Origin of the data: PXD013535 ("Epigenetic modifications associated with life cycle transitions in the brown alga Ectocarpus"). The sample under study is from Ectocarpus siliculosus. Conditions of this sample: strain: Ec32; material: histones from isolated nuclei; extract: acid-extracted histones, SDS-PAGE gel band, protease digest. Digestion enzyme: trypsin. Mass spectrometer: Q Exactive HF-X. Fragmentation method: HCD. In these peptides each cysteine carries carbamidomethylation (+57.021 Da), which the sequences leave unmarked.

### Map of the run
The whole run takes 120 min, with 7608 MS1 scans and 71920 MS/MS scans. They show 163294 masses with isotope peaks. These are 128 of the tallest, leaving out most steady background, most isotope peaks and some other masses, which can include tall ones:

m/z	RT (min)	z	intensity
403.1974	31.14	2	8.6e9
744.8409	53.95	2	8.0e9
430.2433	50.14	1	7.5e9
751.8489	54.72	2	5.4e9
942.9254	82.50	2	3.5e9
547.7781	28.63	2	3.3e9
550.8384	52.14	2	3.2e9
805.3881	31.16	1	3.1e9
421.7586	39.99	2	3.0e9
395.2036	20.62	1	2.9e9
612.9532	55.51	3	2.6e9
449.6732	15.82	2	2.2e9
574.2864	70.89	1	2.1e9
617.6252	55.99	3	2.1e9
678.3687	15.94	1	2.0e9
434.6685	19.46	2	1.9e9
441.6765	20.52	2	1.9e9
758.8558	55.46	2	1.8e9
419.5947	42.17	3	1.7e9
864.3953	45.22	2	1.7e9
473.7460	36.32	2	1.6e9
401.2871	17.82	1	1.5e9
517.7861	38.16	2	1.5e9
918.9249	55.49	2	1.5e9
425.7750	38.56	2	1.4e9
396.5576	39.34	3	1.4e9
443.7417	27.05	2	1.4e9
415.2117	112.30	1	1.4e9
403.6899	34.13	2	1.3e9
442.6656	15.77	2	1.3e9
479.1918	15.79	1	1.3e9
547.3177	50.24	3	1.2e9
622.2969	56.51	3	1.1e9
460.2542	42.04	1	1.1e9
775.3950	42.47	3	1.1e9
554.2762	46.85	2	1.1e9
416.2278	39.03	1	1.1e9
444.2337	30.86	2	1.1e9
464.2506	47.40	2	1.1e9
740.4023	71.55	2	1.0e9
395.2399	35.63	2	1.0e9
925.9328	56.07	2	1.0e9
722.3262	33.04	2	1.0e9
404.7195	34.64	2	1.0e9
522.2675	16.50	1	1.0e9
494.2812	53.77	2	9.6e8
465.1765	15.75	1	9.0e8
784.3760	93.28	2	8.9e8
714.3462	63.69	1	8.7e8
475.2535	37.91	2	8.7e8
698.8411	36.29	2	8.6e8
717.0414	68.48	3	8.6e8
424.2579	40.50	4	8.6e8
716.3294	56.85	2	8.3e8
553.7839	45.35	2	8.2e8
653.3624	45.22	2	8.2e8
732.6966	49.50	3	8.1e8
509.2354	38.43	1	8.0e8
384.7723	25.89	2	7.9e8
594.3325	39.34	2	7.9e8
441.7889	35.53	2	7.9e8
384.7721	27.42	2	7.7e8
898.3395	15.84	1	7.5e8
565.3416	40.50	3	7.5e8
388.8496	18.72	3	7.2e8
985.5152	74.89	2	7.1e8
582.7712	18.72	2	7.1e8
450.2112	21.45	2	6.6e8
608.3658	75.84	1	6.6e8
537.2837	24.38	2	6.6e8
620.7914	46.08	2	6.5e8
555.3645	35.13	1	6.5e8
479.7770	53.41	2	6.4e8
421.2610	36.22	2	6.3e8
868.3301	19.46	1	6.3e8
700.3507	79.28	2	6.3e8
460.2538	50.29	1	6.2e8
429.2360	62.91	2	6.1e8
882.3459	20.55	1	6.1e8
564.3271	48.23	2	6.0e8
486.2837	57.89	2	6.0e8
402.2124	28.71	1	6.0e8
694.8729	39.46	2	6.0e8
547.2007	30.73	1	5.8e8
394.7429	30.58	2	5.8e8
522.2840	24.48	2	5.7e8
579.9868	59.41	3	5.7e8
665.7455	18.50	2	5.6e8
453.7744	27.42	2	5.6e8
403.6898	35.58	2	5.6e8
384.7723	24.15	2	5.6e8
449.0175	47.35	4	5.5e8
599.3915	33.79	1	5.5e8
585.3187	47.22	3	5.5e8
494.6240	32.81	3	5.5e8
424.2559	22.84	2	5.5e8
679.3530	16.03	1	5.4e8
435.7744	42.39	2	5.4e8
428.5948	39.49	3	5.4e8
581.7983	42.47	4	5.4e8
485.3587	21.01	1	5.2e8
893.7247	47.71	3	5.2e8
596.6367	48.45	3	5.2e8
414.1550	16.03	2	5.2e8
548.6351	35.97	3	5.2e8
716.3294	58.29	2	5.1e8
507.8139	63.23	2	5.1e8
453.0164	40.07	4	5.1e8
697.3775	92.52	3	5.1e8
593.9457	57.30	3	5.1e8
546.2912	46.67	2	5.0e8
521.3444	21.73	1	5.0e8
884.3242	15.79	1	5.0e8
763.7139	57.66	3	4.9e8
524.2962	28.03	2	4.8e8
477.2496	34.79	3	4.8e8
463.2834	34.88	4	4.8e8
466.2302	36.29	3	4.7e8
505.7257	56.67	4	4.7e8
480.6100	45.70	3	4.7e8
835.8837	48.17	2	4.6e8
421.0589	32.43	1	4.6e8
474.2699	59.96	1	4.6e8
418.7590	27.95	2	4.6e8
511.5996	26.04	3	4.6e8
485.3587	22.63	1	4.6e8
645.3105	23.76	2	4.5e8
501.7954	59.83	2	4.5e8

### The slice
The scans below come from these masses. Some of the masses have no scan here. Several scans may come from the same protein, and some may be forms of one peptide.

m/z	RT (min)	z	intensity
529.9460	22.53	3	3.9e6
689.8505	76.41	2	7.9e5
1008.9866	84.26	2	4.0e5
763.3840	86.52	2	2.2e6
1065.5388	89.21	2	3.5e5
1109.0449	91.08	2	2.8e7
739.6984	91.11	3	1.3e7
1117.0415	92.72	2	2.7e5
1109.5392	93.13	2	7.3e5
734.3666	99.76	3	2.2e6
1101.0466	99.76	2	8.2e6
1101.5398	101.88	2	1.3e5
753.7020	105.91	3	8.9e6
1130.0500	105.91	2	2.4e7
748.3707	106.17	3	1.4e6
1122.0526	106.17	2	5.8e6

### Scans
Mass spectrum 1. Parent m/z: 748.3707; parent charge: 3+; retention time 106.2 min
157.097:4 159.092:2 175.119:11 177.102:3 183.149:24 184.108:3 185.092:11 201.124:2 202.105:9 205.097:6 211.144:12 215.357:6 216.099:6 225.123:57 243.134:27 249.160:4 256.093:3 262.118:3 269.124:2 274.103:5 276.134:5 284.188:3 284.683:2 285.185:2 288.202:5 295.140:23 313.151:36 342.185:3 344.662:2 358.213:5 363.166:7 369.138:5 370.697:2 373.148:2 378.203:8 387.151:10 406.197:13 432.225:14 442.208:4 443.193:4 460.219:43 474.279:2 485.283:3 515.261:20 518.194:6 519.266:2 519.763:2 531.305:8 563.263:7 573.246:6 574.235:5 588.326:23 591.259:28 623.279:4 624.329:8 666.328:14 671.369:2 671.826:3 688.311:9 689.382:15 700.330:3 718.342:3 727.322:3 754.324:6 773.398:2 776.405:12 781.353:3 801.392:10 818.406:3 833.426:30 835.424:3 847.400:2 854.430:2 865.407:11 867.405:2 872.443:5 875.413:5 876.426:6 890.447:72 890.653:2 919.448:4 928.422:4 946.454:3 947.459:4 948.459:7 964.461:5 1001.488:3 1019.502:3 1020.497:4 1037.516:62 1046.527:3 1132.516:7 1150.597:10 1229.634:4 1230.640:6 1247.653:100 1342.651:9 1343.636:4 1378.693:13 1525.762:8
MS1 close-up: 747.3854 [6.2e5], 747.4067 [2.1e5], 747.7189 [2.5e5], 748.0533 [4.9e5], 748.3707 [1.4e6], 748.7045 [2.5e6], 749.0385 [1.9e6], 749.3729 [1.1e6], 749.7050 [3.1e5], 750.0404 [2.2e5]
Proposed peptides: {"[Acetyl]-SLYPSQFMPIFGGSTGGWLR": "confident"}
Ion assignments:
m/z 1247.653: y12
m/z 890.447: y9
m/z 1037.516: y10
m/z 225.123: b2-H2O
m/z 460.219: internal PSQF
m/z 313.151: internal PSQ
m/z 833.426: y8
m/z 591.259: internal PSQFM
m/z 243.134: b2
m/z 183.149: internal PI-CO
m/z 588.326: y5
m/z 295.140: internal PSQ-H2O
m/z 406.197: b3
m/z 1378.693: y13
m/z 211.144: internal PI
m/z 776.405: y7
m/z 865.407: b7
m/z 175.119: y1
m/z 185.092: internal PS
m/z 1150.597: y11
m/z 688.311: internal PSQFMP
m/z 378.203: a3
m/z 624.329: y12++
m/z 531.305: y4
m/z 1525.762: y14
m/z 363.166: internal SQF
m/z 216.099: internal SQ
m/z 205.097: internal FG
m/z 1230.640: y12-H2O M+1
m/z 872.443: y9-H2O
m/z 276.134: internal QF
m/z 288.202: y2
m/z 358.213: internal PIF
m/z 1229.634: y12-H2O
m/z 919.448: y17++
m/z 157.097: internal PS-CO
m/z 1020.497: y10-NH3
m/z 342.185: internal MPI
m/z 177.102: internal FG-CO
m/z 1019.502: y10-H2O
m/z 818.406: y15-H2O++
m/z 718.342: b6
m/z 262.118: internal FGG
m/z 700.330: b6-H2O
m/z 519.763: y10++ M+1
m/z 474.279: y3
m/z 847.400: b7-H2O
m/z 519.266: y10++
m/z 159.092: immonium W
m/z 671.369: y6-H2O

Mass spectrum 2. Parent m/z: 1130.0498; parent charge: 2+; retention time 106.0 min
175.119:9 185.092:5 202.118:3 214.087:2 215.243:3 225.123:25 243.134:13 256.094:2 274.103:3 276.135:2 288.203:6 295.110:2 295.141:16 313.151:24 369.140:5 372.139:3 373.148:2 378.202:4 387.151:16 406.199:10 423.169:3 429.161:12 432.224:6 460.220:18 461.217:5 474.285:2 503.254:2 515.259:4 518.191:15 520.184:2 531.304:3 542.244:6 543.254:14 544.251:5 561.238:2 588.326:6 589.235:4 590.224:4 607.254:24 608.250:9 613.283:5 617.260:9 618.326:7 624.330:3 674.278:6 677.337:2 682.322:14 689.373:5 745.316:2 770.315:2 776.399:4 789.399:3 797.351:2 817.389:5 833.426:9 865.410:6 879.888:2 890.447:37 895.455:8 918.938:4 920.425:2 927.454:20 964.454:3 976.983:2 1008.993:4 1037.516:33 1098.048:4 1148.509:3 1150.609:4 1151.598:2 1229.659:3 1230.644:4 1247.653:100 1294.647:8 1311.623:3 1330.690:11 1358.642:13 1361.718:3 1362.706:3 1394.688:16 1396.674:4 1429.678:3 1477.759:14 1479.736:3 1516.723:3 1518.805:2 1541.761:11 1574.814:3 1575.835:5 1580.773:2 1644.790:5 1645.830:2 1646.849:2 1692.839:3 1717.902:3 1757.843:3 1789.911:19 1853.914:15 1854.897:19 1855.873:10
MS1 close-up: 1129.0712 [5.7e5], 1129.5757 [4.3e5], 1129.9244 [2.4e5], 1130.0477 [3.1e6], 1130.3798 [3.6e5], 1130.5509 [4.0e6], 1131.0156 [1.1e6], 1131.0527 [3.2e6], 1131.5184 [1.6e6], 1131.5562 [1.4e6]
Compared with scan 1, the neutral mass is about 15.99 Da heavier. The peaks in common include scan 1's y5, y7, y8, y9, y10, y11, y12 and y12++. Shifted by that mass, divided by the ion's charge: scan 1's y13 to 1394.688, y14 to 1541.761, y17++ to 927.454.
Proposed peptides: {"[Acetyl]-SLYPSQFM[Oxidation]PIFGGSTGGWLR": "confident"}
Ion assignments:
m/z 1247.653: y12
m/z 890.447: y9
m/z 1037.516: y10
m/z 225.123: b2-H2O
m/z 607.254: internal PSQFM[Oxidation]
m/z 313.151: internal PSQ
m/z 927.454: y17++
m/z 1789.911: y17-CH4SO
m/z 460.220: internal PSQF
m/z 295.141: internal PSQ-H2O
m/z 1394.688: y13
m/z 1853.914: y17
m/z 1477.759: y14-CH4SO
m/z 243.134: b2
m/z 1541.761: y14
m/z 1330.690: y13-CH4SO
m/z 406.199: b3
m/z 175.119: y1
m/z 833.426: y8
m/z 895.455: y17-CH4SO++
m/z 865.410: b7
m/z 588.326: y5
m/z 288.203: y2
m/z 689.373: y6
m/z 185.092: internal PS
m/z 776.399: y7
m/z 1008.993: y18++
m/z 918.938: y17-NH3++
m/z 1098.048: precursor-CH4SO++
m/z 378.202: a3
m/z 1150.609: y11
m/z 531.304: y4
m/z 624.330: y12++
m/z 423.169: internal QFM[Oxidation]
m/z 1692.839: y16-CH4SO
m/z 976.983: y18-CH4SO++
m/z 295.110: internal FM[Oxidation]
m/z 474.285: y3
m/z 503.254: b4
m/z 276.135: internal QF

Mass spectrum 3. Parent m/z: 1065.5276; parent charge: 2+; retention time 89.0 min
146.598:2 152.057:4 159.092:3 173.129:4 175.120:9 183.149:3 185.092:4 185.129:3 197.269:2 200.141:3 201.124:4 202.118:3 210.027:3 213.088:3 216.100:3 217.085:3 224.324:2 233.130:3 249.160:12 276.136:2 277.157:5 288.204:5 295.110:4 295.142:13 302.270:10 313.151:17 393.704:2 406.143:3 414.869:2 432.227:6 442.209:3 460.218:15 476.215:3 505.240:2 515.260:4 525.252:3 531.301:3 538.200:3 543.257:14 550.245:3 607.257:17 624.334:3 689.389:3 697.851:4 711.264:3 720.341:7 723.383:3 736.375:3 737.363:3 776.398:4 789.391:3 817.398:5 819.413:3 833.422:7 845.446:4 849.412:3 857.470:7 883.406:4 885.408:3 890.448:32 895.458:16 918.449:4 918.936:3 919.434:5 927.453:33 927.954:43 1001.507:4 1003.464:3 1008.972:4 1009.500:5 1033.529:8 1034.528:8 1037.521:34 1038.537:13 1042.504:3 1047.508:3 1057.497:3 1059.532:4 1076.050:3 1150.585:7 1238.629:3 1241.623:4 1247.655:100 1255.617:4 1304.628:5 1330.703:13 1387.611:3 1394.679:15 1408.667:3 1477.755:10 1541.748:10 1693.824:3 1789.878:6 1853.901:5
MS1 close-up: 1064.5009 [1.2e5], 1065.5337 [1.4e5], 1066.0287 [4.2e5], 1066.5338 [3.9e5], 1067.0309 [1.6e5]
Against scan 2, this peptide measures about 129.04 Da lighter. Shared peaks include scan 2's y11, y12, y12++, y13, y14, y17, y17++ and y18++. Moved by the same mass: that scan's b3 to 277.157 (b2 here), b7 to 736.375 (b6 here).
Proposed peptides: {"LYPSQFM[Oxidation]PIFGGSTGGWLR": "confident"}
Ion assignments:
m/z 1247.655: y12
m/z 927.954: y17++ M+1
m/z 1037.521: y10
m/z 927.453: y17++
m/z 890.448: y9
m/z 313.151: internal PSQ
m/z 607.257: internal PSQFM[Oxidation]
m/z 895.458: y17-CH4SO++
m/z 460.218: internal PSQF
m/z 1394.679: y13
m/z 295.142: internal PSQ-H2O
m/z 249.160: a2
m/z 1477.755: y14-CH4SO
m/z 1541.748: y14
m/z 175.120: y1
m/z 1033.529: precursor-CH4SO++
m/z 833.422: y8
m/z 1150.585: y11
m/z 919.434: y17-NH3++ M+1
m/z 277.157: b2
m/z 1853.901: y17
m/z 288.204: y2
m/z 185.092: internal PS
m/z 918.449: y17-H2O++
m/z 697.851: y13++
m/z 883.406: b7
m/z 776.398: y7
m/z 295.110: internal FM[Oxidation]
m/z 1008.972: y18++
m/z 918.936: y17-NH3++
m/z 736.375: b6
m/z 159.092: immonium W
m/z 216.100: internal SQ
m/z 476.215: internal YPSQ
m/z 531.301: y4
m/z 624.334: y12++
m/z 276.136: internal QF

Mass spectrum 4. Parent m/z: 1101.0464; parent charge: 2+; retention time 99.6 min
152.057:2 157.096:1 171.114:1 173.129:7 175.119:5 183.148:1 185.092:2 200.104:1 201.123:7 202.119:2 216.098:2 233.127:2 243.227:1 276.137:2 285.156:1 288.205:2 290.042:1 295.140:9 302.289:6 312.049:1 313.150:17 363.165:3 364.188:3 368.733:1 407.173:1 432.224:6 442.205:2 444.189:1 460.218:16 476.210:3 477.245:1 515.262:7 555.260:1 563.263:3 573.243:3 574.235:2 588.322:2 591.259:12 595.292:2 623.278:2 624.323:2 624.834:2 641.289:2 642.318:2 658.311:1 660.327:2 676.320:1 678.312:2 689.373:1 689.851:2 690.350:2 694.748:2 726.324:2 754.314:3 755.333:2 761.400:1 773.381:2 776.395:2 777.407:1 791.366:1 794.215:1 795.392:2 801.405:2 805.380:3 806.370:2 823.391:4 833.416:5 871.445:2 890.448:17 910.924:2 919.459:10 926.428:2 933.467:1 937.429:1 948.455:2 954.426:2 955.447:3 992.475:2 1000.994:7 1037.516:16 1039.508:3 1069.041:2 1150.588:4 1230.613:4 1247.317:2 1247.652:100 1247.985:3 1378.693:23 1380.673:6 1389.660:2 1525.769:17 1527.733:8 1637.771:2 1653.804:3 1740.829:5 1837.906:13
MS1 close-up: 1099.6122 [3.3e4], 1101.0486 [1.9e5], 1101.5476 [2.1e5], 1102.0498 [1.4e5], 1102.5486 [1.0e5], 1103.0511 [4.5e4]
Against scan 1, this peptide measures about 42.01 Da lighter. Recurring here: scan 1's y9, y10, y11, y12, y12++, y13, y14 and y17++. Shifted by that mass: scan 1's b2 to 201.123, b3 to 364.188, b6 to 676.320, b7 to 823.391.
Proposed peptides: {"SLYPSQFMPIFGGSTGGWLR": "confident"}
Ion assignments:
m/z 1247.652: y12
m/z 1378.693: y13
m/z 1525.769: y14
m/z 313.150: internal PSQ
m/z 890.448: y9
m/z 460.218: internal PSQF
m/z 1037.516: y10
m/z 1837.906: y17
m/z 591.259: internal PSQFM
m/z 919.459: y17++
m/z 295.140: internal PSQ-H2O
m/z 1000.994: y18++
m/z 201.123: b2
m/z 173.129: a2
m/z 175.119: y1
m/z 1740.829: y16
m/z 833.416: y8
m/z 823.391: b7
m/z 1230.613: y12-NH3
m/z 1150.588: y11
m/z 364.188: b3
m/z 1653.804: y15
m/z 805.380: b7-H2O
m/z 363.165: internal SQF
m/z 690.350: y13++ M+1
m/z 624.323: y12++
m/z 806.370: b7-NH3
m/z 216.098: internal SQ
m/z 288.205: y2
m/z 276.137: internal QF
m/z 954.426: b8
m/z 185.092: internal PS
m/z 689.851: y13++
m/z 588.322: y5
m/z 776.395: y7
m/z 992.475: y18-NH3++
m/z 658.311: b6-H2O
m/z 676.320: b6
m/z 157.096: internal PS-CO
m/z 689.373: y6
m/z 937.429: b8-NH3
m/z 407.173: internal QFM

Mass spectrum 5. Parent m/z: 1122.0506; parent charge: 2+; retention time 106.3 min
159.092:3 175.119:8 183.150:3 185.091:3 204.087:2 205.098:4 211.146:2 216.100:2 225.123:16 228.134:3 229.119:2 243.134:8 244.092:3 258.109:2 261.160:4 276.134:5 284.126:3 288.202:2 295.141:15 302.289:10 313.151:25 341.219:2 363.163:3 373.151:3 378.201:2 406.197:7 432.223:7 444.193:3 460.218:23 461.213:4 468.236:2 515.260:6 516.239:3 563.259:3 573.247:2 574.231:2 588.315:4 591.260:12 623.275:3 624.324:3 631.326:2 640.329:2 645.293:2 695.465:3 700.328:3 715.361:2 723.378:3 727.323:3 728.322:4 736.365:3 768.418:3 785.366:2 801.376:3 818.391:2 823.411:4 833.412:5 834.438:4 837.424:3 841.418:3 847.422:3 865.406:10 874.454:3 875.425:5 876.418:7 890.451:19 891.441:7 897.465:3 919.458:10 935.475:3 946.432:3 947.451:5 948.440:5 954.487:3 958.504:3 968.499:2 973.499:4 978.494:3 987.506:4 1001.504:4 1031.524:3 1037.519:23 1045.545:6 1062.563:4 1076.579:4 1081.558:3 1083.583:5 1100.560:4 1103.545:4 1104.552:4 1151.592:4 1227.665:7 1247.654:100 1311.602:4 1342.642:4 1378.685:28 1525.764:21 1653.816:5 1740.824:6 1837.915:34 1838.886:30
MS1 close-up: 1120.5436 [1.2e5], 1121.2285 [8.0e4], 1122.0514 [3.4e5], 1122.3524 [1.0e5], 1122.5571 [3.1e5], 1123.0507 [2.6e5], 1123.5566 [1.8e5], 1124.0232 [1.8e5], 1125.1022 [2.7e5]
Same neutral mass as scan 1, in a different charge state and at about the same time. The peaks in common include scan 1's y8, y9, y10, y12, y12++, y13, y14 and y17++.
Proposed peptides: {"[Acetyl]-SLYPSQFMPIFGGSTGGWLR": "confident"}
Ion assignments:
m/z 1247.654: y12
m/z 1837.915: y17
m/z 1378.685: y13
m/z 313.151: internal PSQ
m/z 460.218: internal PSQF
m/z 1037.519: y10
m/z 1525.764: y14
m/z 890.451: y9
m/z 225.123: b2-H2O
m/z 295.141: internal PSQ-H2O
m/z 591.260: internal PSQFM
m/z 919.458: y17++
m/z 865.406: b7
m/z 243.134: b2
m/z 175.119: y1
m/z 406.197: b3
m/z 1740.824: y16
m/z 833.412: y8
m/z 1653.816: y15
m/z 276.134: internal QF
m/z 588.315: y5
m/z 261.160: internal IF
m/z 205.098: internal FG
m/z 624.324: y12++
m/z 159.092: immonium W
m/z 700.328: b6-H2O
m/z 363.163: internal SQF
m/z 183.150: internal PI-CO
m/z 185.091: internal PS
m/z 216.100: internal SQ
m/z 211.146: internal PI
m/z 288.202: y2
m/z 378.201: a3

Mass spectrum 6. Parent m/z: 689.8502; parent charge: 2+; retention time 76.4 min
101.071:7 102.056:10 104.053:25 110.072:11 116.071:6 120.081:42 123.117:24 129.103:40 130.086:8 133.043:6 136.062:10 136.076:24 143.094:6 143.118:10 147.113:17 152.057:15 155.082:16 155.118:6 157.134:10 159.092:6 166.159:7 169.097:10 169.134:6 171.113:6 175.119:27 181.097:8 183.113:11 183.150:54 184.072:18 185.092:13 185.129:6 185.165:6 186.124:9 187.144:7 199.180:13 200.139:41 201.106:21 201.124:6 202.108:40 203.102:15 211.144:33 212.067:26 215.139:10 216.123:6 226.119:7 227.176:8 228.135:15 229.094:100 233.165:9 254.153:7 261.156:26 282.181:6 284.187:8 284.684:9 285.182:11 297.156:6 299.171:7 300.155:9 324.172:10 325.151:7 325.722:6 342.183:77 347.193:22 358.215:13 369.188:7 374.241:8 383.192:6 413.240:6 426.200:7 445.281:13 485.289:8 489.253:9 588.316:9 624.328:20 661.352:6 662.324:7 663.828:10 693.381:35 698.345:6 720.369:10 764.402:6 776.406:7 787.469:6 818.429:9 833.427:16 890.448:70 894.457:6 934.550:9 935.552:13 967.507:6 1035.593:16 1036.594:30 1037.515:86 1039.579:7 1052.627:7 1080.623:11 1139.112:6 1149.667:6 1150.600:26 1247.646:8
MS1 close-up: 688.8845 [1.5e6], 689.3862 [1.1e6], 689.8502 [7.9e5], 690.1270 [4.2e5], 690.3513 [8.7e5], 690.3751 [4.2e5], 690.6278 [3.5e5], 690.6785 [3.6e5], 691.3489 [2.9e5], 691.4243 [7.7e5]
Against scan 4, the neutral mass is about 822.39 Da lighter. The peaks in common include scan 4's y5, y7, y8, y9, y10, y11, y12 and y12++.
Proposed peptides: {"MPIFGGSTGGWLR": "confident"}
Ion assignments:
m/z 1037.515: y10
m/z 342.183: b3
m/z 890.448: y9
m/z 120.081: immonium F
m/z 175.119: y1
m/z 1150.600: y11
m/z 104.053: immonium M
m/z 201.106: a2
m/z 624.328: y12++
m/z 833.427: y8
m/z 358.215: internal PIF
m/z 324.172: b3-H2O
m/z 588.316: y5
m/z 489.253: b4
m/z 1247.646: y12
m/z 776.406: y7
m/z 159.092: immonium W

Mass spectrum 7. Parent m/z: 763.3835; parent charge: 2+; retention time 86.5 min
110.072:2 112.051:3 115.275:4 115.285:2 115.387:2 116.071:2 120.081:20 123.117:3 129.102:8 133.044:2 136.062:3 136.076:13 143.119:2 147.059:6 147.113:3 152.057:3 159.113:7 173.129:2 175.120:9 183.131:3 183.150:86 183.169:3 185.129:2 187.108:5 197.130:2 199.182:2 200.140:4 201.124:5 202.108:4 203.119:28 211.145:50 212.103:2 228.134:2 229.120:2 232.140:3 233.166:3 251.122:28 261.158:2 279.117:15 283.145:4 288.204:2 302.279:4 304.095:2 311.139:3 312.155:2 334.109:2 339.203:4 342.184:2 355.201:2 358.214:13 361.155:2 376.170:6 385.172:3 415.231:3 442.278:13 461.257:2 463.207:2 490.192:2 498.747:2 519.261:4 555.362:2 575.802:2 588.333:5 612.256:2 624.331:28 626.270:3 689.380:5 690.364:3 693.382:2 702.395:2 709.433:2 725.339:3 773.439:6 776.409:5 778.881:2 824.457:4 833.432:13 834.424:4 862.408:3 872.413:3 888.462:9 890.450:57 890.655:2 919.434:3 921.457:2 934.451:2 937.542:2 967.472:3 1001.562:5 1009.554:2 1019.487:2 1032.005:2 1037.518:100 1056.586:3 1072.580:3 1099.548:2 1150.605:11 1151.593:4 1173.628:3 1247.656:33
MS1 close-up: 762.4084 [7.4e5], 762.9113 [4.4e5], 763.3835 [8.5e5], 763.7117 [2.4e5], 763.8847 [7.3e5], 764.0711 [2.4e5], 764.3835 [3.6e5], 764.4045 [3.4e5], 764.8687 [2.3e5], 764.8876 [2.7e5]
Against scan 6, the neutral mass is about 147.07 Da heavier. Shared peaks include scan 6's y1, y7, y8, y9, y10, y11, y12 and y12++.
Proposed peptides: {"FMPIFGGSTGGWLR": "confident"}
Ion assignments:
m/z 1037.518: y10
m/z 183.150: internal PI-CO
m/z 890.450: y9
m/z 211.145: internal PI
m/z 1247.656: y12
m/z 624.331: y12++
m/z 251.122: a2
m/z 120.081: immonium F
m/z 279.117: b2
m/z 833.432: y8
m/z 358.214: internal PIF
m/z 1150.605: y11
m/z 175.120: y1
m/z 376.170: b3
m/z 776.409: y7
m/z 689.380: y6
m/z 519.261: y10++
m/z 233.166: internal IF-CO
m/z 288.204: y2
m/z 261.158: internal IF
m/z 342.184: internal MPI
m/z 575.802: y11++

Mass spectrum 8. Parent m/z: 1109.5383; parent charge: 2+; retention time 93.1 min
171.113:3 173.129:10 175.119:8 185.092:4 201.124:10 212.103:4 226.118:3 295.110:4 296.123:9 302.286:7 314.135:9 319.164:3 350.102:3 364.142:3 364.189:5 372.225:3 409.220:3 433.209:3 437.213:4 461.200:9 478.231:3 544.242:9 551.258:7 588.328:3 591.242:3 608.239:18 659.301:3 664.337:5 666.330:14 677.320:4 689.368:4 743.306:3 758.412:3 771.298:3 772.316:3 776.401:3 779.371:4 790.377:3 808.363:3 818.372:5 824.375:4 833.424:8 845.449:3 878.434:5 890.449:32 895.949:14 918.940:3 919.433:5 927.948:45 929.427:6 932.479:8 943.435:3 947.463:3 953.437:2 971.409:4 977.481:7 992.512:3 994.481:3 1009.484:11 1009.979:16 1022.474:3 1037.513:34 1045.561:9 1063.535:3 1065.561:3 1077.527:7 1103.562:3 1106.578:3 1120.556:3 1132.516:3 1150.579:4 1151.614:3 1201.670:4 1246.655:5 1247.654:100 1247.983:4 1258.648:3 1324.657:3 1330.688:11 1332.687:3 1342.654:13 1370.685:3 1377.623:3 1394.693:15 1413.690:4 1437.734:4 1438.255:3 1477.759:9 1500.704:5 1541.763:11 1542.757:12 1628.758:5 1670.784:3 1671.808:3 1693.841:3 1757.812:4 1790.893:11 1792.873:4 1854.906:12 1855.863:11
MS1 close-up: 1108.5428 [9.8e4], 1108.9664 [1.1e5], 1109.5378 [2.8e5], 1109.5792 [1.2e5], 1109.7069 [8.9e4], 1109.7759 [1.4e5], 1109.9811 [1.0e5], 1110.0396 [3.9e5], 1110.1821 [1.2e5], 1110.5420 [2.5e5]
Against scan 4, the neutral mass is about 16.98 Da heavier. Recurring here: scan 4's y5, y6, y7, y8, y9, y10, y11 and y12. Shifted by that mass, divided by the ion's charge: scan 4's b8 to 971.409, y15 to 1670.784, y16 to 1757.812, y17 to 1854.906, y17++ to 927.948.
Proposed peptides: {"SLYPSQ[Deamidated]FM[Oxidation]PIFGGSTGGWLR": "confident"}
Ion assignments:
m/z 1247.654: y12
m/z 927.948: y17++
m/z 1037.513: y10
m/z 890.449: y9
m/z 608.239: internal PSQ[Deamidated]FM[Oxidation]
m/z 1009.979: y18++ M+1
m/z 1394.693: y13
m/z 895.949: y17-CH4SO++
m/z 1854.906: y17
m/z 1542.757: y14 M+1
m/z 1009.484: y18++
m/z 1330.688: y13-CH4SO
m/z 1790.893: y17-CH4SO
m/z 1541.763: y14
m/z 201.124: b2
m/z 173.129: a2
m/z 296.123: internal PSQ[Deamidated]-H2O
m/z 1477.759: y14-CH4SO
m/z 314.135: internal PSQ[Deamidated]
m/z 461.200: internal PSQ[Deamidated]F
m/z 175.119: y1
m/z 833.424: y8
m/z 977.481: y18-CH4SO++
m/z 919.433: y17-NH3++
m/z 364.189: b3
m/z 689.368: y6
m/z 185.092: internal PS
m/z 824.375: b7
m/z 1757.812: y16
m/z 971.409: b8
m/z 677.320: b6
m/z 295.110: internal FM[Oxidation]
m/z 1150.579: y11
m/z 659.301: b6-H2O
m/z 588.328: y5
m/z 918.940: y17-H2O++
m/z 1670.784: y15
m/z 776.401: y7
m/z 1693.841: y16-CH4SO

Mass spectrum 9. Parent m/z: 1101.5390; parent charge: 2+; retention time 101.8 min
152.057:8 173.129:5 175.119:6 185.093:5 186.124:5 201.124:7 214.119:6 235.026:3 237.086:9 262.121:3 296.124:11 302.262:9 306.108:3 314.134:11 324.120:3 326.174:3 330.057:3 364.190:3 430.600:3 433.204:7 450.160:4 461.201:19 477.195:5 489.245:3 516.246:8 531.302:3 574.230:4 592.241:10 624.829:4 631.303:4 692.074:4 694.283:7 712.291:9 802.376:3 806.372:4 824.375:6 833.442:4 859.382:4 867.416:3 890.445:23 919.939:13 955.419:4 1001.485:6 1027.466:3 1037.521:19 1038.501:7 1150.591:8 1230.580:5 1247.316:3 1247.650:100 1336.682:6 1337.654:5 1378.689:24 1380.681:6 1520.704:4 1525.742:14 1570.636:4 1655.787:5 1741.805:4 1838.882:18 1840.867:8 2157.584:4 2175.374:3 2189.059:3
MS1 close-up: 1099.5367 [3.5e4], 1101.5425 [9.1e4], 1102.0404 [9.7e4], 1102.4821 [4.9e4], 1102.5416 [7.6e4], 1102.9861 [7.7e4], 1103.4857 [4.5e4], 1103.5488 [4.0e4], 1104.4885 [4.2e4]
Relative to scan 4, this peptide measures about 0.99 Da heavier. Recurring here: scan 4's b3, y1, y9, y10, y11, y12, y13 and y14. Shifted by that mass, divided by the ion's charge: scan 4's b7 to 824.375, b8 to 955.419, y16 to 1741.805, y17 to 1838.882, y17++ to 919.939.
Proposed peptides: {"SLYPSQ[Deamidated]FMPIFGGSTGGWLR": "fairly confident"}
Ion assignments:
m/z 1247.650: y12
m/z 1378.689: y13
m/z 890.445: y9
m/z 461.201: internal PSQ[Deamidated]F
m/z 1037.521: y10
m/z 1838.882: y17
m/z 1525.742: y14
m/z 919.939: y17++
m/z 314.134: internal PSQ[Deamidated]
m/z 296.124: internal PSQ[Deamidated]-H2O
m/z 592.241: internal PSQ[Deamidated]FM
m/z 1150.591: y11
m/z 201.124: b2
m/z 824.375: b7
m/z 175.119: y1
m/z 1001.485: y18++
m/z 173.129: a2
m/z 477.195: internal YPSQ[Deamidated]
m/z 185.093: internal PS
m/z 955.419: b8
m/z 1741.805: y16
m/z 806.372: b7-H2O
m/z 833.442: y8
m/z 364.190: b3
m/z 531.302: y4

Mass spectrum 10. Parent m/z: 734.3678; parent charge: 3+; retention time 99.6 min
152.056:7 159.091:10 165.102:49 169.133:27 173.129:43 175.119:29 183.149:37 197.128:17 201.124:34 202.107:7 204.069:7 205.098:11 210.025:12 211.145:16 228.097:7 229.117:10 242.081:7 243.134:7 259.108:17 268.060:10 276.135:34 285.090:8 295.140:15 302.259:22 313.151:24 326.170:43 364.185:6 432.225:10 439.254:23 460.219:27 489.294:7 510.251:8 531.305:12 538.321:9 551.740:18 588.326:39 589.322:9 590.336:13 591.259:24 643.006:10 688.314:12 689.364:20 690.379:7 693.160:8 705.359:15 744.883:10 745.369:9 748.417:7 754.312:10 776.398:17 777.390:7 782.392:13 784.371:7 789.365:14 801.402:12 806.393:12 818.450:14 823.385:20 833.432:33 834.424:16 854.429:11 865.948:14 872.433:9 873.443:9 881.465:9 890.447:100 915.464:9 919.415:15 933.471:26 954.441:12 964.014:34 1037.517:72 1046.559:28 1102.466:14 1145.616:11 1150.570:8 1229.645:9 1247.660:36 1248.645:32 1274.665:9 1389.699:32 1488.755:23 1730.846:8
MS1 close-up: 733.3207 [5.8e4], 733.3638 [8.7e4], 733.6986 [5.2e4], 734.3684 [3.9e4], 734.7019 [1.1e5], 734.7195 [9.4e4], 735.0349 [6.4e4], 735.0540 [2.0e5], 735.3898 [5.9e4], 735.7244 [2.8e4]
The same neutral mass as scan 4, at another charge and at about the same time. The peaks in common include that scan's y1, y5, y6, y7, y8, y9, y10 and y12.
Proposed peptides: {"SLYPSQFMPIFGGSTGGWLR": "confident"}
Ion assignments:
m/z 890.447: y9
m/z 1037.517: y10
m/z 173.129: a2
m/z 588.326: y5
m/z 1247.660: y12
m/z 201.124: b2
m/z 833.432: y8
m/z 175.119: y1
m/z 460.219: internal PSQF
m/z 313.151: internal PSQ
m/z 591.259: internal PSQFM
m/z 689.364: y6
m/z 776.398: y7
m/z 295.140: internal PSQ-H2O
m/z 705.359: y19+++
m/z 688.314: internal PSQFMP
m/z 531.305: y4
m/z 954.441: b8
m/z 159.091: immonium W
m/z 1229.645: y12-H2O
m/z 873.443: y9-H2O M+1
m/z 872.433: y9-H2O
m/z 510.251: y10-H2O++
m/z 364.185: b3

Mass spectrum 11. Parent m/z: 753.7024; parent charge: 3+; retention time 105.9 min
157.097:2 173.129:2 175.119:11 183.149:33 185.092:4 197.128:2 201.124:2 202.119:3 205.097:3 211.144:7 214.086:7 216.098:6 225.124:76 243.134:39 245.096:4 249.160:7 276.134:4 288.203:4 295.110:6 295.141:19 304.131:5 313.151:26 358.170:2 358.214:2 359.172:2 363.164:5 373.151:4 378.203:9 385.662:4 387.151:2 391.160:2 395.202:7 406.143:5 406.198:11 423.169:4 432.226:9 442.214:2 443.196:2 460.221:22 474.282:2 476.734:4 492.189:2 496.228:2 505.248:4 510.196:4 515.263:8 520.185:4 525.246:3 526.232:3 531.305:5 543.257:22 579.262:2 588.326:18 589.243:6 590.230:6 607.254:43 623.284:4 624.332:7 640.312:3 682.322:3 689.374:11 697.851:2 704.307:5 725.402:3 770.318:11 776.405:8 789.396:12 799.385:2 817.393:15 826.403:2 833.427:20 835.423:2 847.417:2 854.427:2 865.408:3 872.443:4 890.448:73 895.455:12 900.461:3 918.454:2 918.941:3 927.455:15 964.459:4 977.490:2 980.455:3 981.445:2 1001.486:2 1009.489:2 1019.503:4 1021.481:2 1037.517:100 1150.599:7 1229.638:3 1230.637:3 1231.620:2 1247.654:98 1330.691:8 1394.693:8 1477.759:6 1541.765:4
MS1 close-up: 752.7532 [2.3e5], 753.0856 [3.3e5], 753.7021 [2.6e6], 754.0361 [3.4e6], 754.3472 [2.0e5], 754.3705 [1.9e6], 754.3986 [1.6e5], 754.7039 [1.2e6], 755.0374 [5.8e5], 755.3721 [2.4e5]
The same neutral mass as scan 2, in a different charge state and at about the same time. Shared peaks include scan 2's y9, y10, y11, y12, y12++, y13, y14 and y17++.
Proposed peptides: {"[Acetyl]-SLYPSQFM[Oxidation]PIFGGSTGGWLR": "confident"}
Ion assignments:
m/z 1037.517: y10
m/z 1247.654: y12
m/z 225.124: b2-H2O
m/z 890.448: y9
m/z 607.254: internal PSQFM[Oxidation]
m/z 243.134: b2
m/z 183.149: internal PI-CO
m/z 313.151: internal PSQ
m/z 460.221: internal PSQF
m/z 833.427: y8
m/z 295.141: internal PSQ-H2O
m/z 588.326: y5
m/z 927.455: y17++
m/z 895.455: y17-CH4SO++
m/z 689.374: y6
m/z 406.198: b3
m/z 175.119: y1
m/z 378.203: a3
m/z 1330.691: y13-CH4SO
m/z 776.405: y7
m/z 1394.693: y13
m/z 624.332: y12++
m/z 211.144: internal PI
m/z 1150.599: y11
m/z 295.110: internal FM[Oxidation]
m/z 1477.759: y14-CH4SO
m/z 216.098: internal SQ
m/z 531.305: y4
m/z 363.164: internal SQF
m/z 704.307: internal PSQFM[Oxidation]P
m/z 1541.765: y14
m/z 185.092: internal PS
m/z 423.169: internal QFM[Oxidation]
m/z 288.203: y2
m/z 1019.503: y10-H2O
m/z 505.248: internal FM[Oxidation]PI
m/z 245.096: internal M[Oxidation]P
m/z 276.134: internal QF
m/z 872.443: y9-H2O
m/z 1230.637: y12-NH3
m/z 865.408: b7
m/z 1229.638: y12-H2O
m/z 205.097: internal FG
m/z 918.941: y17-NH3++
m/z 157.097: internal PS-CO
m/z 826.403: y15-H2O++
m/z 697.851: y13++
m/z 918.454: y17-H2O++
m/z 474.282: y3
m/z 358.214: internal PIF

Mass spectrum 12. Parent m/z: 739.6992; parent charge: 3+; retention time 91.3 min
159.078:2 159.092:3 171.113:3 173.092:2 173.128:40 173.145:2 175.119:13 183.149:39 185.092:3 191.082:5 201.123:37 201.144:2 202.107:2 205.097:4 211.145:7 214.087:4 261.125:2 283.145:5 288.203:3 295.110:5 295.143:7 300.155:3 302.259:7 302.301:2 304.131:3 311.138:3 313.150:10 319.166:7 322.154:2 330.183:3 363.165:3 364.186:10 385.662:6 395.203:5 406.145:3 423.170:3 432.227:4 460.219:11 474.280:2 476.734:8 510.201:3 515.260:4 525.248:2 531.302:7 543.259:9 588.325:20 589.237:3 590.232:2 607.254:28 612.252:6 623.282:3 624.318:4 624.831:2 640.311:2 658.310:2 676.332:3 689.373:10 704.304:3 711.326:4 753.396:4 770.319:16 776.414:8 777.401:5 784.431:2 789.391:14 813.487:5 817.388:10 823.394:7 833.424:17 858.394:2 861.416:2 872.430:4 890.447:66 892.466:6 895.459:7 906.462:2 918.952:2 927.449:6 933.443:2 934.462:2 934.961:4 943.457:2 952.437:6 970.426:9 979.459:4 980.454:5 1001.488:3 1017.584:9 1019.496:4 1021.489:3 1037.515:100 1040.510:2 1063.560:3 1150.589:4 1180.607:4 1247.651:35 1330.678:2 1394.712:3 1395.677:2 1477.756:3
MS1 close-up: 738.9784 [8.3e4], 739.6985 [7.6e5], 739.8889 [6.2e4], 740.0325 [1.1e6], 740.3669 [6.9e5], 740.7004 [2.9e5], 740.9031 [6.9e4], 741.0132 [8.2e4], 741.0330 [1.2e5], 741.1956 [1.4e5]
Compared with scan 8, this peptide measures about 0.99 Da lighter. Shared peaks include scan 8's y1, y5, y6, y8, y9, y10, y11 and y12. Moved by the same mass, divided by the ion's charge: scan 8's b6 to 676.332, b7 to 823.394, b8 to 970.426, y17++ to 927.449.
Proposed peptides: {"SLYPSQFM[Oxidation]PIFGGSTGGWLR": "confident"}
Ion assignments:
m/z 1037.515: y10
m/z 890.447: y9
m/z 173.128: a2
m/z 183.149: internal PI-CO
m/z 201.123: b2
m/z 1247.651: y12
m/z 607.254: internal PSQFM[Oxidation]
m/z 588.325: y5
m/z 833.424: y8
m/z 175.119: y1
m/z 460.219: internal PSQF
m/z 313.150: internal PSQ
m/z 364.186: b3
m/z 689.373: y6
m/z 970.426: b8
m/z 211.145: internal PI
m/z 531.302: y4
m/z 823.394: b7
m/z 895.459: y17-CH4SO++
m/z 927.449: y17++
m/z 295.110: internal FM[Oxidation]
m/z 1150.589: y11
m/z 1019.496: y10-H2O
m/z 205.097: internal FG
m/z 872.430: y9-H2O
m/z 676.332: b6
m/z 510.201: internal SQFM[Oxidation]
m/z 363.165: internal SQF
m/z 704.304: internal PSQFM[Oxidation]P
m/z 159.092: immonium W
m/z 423.170: internal QFM[Oxidation]
m/z 1477.756: y14-CH4SO
m/z 288.203: y2
m/z 185.092: internal PS
m/z 658.310: b6-H2O
m/z 159.078: internal TG
m/z 474.280: y3
m/z 261.125: internal YP

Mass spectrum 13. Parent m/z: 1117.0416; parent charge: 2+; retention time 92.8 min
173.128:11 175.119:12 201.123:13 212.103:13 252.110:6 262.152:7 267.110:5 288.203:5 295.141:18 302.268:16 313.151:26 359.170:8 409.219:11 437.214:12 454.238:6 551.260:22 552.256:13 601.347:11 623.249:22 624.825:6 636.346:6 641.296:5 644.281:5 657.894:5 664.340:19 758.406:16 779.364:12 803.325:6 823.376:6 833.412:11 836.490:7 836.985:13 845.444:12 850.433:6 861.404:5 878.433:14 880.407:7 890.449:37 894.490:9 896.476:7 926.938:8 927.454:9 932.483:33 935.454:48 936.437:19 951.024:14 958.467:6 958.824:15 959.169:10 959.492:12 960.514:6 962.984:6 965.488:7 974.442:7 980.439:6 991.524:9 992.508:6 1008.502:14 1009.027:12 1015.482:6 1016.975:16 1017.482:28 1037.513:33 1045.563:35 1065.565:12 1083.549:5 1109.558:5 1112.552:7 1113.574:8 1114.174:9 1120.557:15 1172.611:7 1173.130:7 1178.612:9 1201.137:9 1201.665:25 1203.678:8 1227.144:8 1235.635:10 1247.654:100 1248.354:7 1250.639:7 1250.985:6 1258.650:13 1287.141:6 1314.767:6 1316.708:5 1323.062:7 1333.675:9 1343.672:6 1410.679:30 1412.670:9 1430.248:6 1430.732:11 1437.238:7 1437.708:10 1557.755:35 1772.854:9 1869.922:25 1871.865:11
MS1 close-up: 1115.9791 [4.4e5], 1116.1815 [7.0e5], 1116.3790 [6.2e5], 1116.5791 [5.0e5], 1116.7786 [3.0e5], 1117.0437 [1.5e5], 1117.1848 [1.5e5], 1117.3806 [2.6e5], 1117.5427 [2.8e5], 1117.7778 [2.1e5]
Compared with scan 10, the neutral mass is about 31.99 Da heavier. Recurring here: scan 10's b2, y1, y9, y10 and y12.
Proposed peptides: {"SLYPSQFM[Dioxidation]PIFGGSTGGWLR": "fairly confident"}
Ion assignments:
m/z 1247.654: y12
m/z 935.454: y17++
m/z 890.449: y9
m/z 1557.755: y14
m/z 1037.513: y10
m/z 1410.679: y13
m/z 1017.482: y18++ M+1
m/z 313.151: internal PSQ
m/z 1869.922: y17
m/z 623.249: internal PSQFM[Dioxidation]
m/z 295.141: internal PSQ-H2O
m/z 758.406: y7-H2O
m/z 1016.975: y18++
m/z 201.123: b2
m/z 175.119: y1
m/z 833.412: y8
m/z 173.128: a2
m/z 1772.854: y16
m/z 926.938: y17-NH3++
m/z 288.203: y2

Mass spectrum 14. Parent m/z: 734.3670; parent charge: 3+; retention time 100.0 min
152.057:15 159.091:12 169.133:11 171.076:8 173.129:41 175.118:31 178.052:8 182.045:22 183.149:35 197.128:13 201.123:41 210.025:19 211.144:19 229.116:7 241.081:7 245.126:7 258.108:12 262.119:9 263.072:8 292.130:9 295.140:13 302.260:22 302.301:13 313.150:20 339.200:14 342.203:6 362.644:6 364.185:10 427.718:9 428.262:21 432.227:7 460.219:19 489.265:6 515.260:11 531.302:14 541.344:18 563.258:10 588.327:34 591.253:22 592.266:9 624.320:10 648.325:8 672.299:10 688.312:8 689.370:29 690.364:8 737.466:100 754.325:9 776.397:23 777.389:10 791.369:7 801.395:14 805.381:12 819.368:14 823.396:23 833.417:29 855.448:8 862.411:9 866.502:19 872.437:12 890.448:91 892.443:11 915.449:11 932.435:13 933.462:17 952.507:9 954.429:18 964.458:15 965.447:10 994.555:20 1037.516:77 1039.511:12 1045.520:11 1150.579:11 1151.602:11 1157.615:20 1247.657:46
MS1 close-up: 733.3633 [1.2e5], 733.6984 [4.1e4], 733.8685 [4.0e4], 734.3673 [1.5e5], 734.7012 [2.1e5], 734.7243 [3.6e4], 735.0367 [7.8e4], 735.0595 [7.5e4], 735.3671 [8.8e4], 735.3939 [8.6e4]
Same neutral mass as scan 4, at another charge and at about the same time. Shared peaks include that scan's y6, y7, y8, y9, y10, y11, y12 and y12++.
Proposed peptides: {"SLYPSQFMPIFGGSTGGWLR": "confident"}
Ion assignments:
m/z 890.448: y9
m/z 1037.516: y10
m/z 1247.657: y12
m/z 201.123: b2
m/z 173.129: a2
m/z 183.149: internal PI-CO
m/z 588.327: y5
m/z 175.118: y1
m/z 833.417: y8
m/z 689.370: y6
m/z 776.397: y7
m/z 823.396: b7
m/z 591.253: internal PSQFM
m/z 313.150: internal PSQ
m/z 460.219: internal PSQF
m/z 211.144: internal PI
m/z 954.429: b8
m/z 531.302: y4
m/z 295.140: internal PSQ-H2O
m/z 159.091: immonium W
m/z 872.437: y9-H2O
m/z 805.381: b7-H2O
m/z 1150.579: y11
m/z 364.185: b3
m/z 624.320: y12++
m/z 262.119: internal FGG
m/z 862.411: y16-NH3++
m/z 688.312: internal PSQFMP

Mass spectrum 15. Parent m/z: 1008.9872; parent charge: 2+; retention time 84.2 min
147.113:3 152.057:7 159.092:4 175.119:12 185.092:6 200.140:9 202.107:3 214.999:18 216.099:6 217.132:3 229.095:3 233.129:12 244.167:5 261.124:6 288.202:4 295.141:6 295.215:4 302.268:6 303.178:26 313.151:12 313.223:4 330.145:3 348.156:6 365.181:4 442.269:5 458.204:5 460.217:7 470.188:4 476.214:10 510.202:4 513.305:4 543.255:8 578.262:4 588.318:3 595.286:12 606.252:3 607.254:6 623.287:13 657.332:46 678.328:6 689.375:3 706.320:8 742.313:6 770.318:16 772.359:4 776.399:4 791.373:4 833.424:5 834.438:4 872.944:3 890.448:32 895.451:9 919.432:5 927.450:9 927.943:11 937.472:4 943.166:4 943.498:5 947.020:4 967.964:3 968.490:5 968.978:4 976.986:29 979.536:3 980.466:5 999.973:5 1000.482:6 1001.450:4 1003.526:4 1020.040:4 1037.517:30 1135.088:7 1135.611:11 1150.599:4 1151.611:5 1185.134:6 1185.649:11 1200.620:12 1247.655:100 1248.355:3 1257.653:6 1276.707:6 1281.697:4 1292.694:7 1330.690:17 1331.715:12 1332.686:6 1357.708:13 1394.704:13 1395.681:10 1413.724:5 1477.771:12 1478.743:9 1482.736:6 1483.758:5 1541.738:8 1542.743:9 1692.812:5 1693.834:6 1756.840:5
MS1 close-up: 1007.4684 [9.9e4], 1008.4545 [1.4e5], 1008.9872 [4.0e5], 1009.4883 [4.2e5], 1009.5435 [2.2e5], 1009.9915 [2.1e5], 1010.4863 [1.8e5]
Relative to scan 3, this peptide measures about 113.08 Da lighter. Recurring here: scan 3's y8, y9, y10, y11, y12, y13, y14 and y17++. Shifted by that mass: scan 3's b6 to 623.287 (b5 here), b7 to 770.318 (b6 here).
Proposed peptides: {"YPSQFM[Oxidation]PIFGGSTGGWLR": "confident"}
Ion assignments:
m/z 1247.655: y12
m/z 890.448: y9
m/z 1037.517: y10
m/z 976.986: precursor-CH4SO++
m/z 1330.690: y13-CH4SO
m/z 770.318: b6
m/z 1394.704: y13
m/z 623.287: b5
m/z 175.119: y1
m/z 313.151: internal PSQ
m/z 233.129: a2
m/z 595.286: a5
m/z 927.943: y17++ M+1
m/z 476.214: b4
m/z 895.451: y17-CH4SO++
m/z 927.450: y17++
m/z 1542.743: y14 M+1
m/z 706.320: b6-CH4SO
m/z 1541.738: y14
m/z 460.217: internal PSQF
m/z 1000.482: precursor-NH3++
m/z 607.254: internal PSQFM[Oxidation]
m/z 261.124: b2
m/z 348.156: b3
m/z 295.141: internal PSQ-H2O
m/z 216.099: internal TGG
m/z 1756.840: y16
m/z 458.204: b4-H2O
m/z 980.466: b8
m/z 1151.611: y11 M+1
m/z 833.424: y8
m/z 999.973: precursor-H2O++
m/z 288.202: y2
m/z 1150.599: y11
m/z 510.202: internal SQFM[Oxidation]
m/z 159.092: immonium W
m/z 776.399: y7
m/z 330.145: b3-H2O
m/z 689.375: y6
m/z 588.318: y5
m/z 606.252: b5-NH3

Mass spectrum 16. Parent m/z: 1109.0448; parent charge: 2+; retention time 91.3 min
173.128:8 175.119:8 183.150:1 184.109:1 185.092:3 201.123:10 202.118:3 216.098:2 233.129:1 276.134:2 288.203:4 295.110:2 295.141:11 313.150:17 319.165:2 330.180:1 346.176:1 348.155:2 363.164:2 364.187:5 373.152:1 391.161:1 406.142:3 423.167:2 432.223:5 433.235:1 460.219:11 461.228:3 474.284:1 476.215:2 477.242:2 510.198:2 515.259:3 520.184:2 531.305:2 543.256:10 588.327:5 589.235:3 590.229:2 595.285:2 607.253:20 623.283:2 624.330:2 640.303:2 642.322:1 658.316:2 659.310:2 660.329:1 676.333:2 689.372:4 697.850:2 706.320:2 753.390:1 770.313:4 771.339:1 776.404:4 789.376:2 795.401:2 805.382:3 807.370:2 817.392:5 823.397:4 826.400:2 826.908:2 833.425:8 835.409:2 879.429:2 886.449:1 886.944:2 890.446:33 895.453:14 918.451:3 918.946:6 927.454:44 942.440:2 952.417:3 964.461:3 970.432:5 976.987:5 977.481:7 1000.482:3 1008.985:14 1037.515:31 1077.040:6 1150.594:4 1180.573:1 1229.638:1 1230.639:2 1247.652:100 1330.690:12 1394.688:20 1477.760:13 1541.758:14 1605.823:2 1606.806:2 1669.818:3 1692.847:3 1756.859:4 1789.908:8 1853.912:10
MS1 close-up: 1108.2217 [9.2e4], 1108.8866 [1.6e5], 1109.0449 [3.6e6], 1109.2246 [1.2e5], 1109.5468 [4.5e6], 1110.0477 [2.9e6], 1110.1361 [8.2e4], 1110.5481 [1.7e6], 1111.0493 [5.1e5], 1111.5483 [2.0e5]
The same neutral mass as scan 12, at another charge and at about the same time. The peaks in common include that scan's y5, y6, y8, y9, y10, y11, y12 and y17++.
Proposed peptides: {"SLYPSQFM[Oxidation]PIFGGSTGGWLR": "confident"}
Ion assignments:
m/z 1247.652: y12
m/z 927.454: y17++
m/z 890.446: y9
m/z 1037.515: y10
m/z 1394.688: y13
m/z 607.253: internal PSQFM[Oxidation]
m/z 313.150: internal PSQ
m/z 1541.758: y14
m/z 1008.985: y18++
m/z 895.453: y17-CH4SO++
m/z 1477.760: y14-CH4SO
m/z 1330.690: y13-CH4SO
m/z 460.219: internal PSQF
m/z 295.141: internal PSQ-H2O
m/z 201.123: b2
m/z 1853.912: y17
m/z 1789.908: y17-CH4SO
m/z 833.425: y8
m/z 173.128: a2
m/z 175.119: y1
m/z 977.481: y18-CH4SO++ M+1
m/z 1077.040: precursor-CH4SO++
m/z 918.946: y17-NH3++
m/z 364.187: b3
m/z 976.987: y18-CH4SO++
m/z 970.432: b8
m/z 588.327: y5
m/z 288.203: y2
m/z 1150.594: y11
m/z 823.397: b7
m/z 689.372: y6
m/z 1756.859: y16
m/z 776.404: y7
m/z 1692.847: y16-CH4SO
m/z 952.417: b8-H2O
m/z 918.451: y17-H2O++
m/z 185.092: internal PS
m/z 1669.818: y15
m/z 805.382: b7-H2O
m/z 1000.482: y18-NH3++
m/z 531.305: y4
m/z 624.330: y12++
m/z 826.908: y15-H2O++ M+1
m/z 1605.823: y15-CH4SO
m/z 476.215: internal YPSQ
m/z 658.316: b6-H2O
m/z 942.440: a8
m/z 510.198: internal SQFM[Oxidation]
m/z 348.155: internal YPS
m/z 826.400: y15-H2O++
m/z 659.310: b6-NH3
m/z 676.333: b6
m/z 697.850: y13++
m/z 276.134: internal QF
m/z 295.110: internal FM[Oxidation]
m/z 795.401: a7
m/z 423.167: internal QFM[Oxidation]
m/z 835.409: y15++
m/z 363.164: internal SQF
m/z 216.098: internal SQ
m/z 1180.573: b10
m/z 346.176: b3-H2O
m/z 1229.638: y12-H2O
m/z 474.284: y3

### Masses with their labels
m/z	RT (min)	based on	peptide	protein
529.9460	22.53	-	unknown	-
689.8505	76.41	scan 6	MPIFGGSTGGWLR	psaD
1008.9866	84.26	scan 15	YPSQFM[Oxidation]PIFGGSTGGWLR	psaD
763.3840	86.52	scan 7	FMPIFGGSTGGWLR	psaD
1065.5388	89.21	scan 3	LYPSQFM[Oxidation]PIFGGSTGGWLR	psaD
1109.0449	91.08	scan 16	SLYPSQFM[Oxidation]PIFGGSTGGWLR	psaD
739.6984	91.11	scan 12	SLYPSQFM[Oxidation]PIFGGSTGGWLR	psaD
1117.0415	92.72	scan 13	SLYPSQFM[Dioxidation]PIFGGSTGGWLR	psaD
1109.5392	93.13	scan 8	SLYPSQ[Deamidated]FM[Oxidation]PIFGGSTGGWLR	psaD
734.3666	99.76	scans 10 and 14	SLYPSQFMPIFGGSTGGWLR	psaD
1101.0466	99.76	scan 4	SLYPSQFMPIFGGSTGGWLR	psaD
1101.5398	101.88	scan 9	SLYPSQ[Deamidated]FMPIFGGSTGGWLR	psaD
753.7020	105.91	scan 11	[Acetyl]-SLYPSQFM[Oxidation]PIFGGSTGGWLR	psaD
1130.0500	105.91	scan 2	[Acetyl]-SLYPSQFM[Oxidation]PIFGGSTGGWLR	psaD
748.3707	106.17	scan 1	[Acetyl]-SLYPSQFMPIFGGSTGGWLR	psaD
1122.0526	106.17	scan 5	[Acetyl]-SLYPSQFMPIFGGSTGGWLR	psaD

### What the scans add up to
- Scans 1, 2, 3, 4, 5, 6, 7, 8, 9, 10, 11, 12, 13, 14, 15 and 16: 5 peptides of Photosystem I reaction center subunit II (psaD, D1J785). These scans cover residues 2-21 of its 132 residues.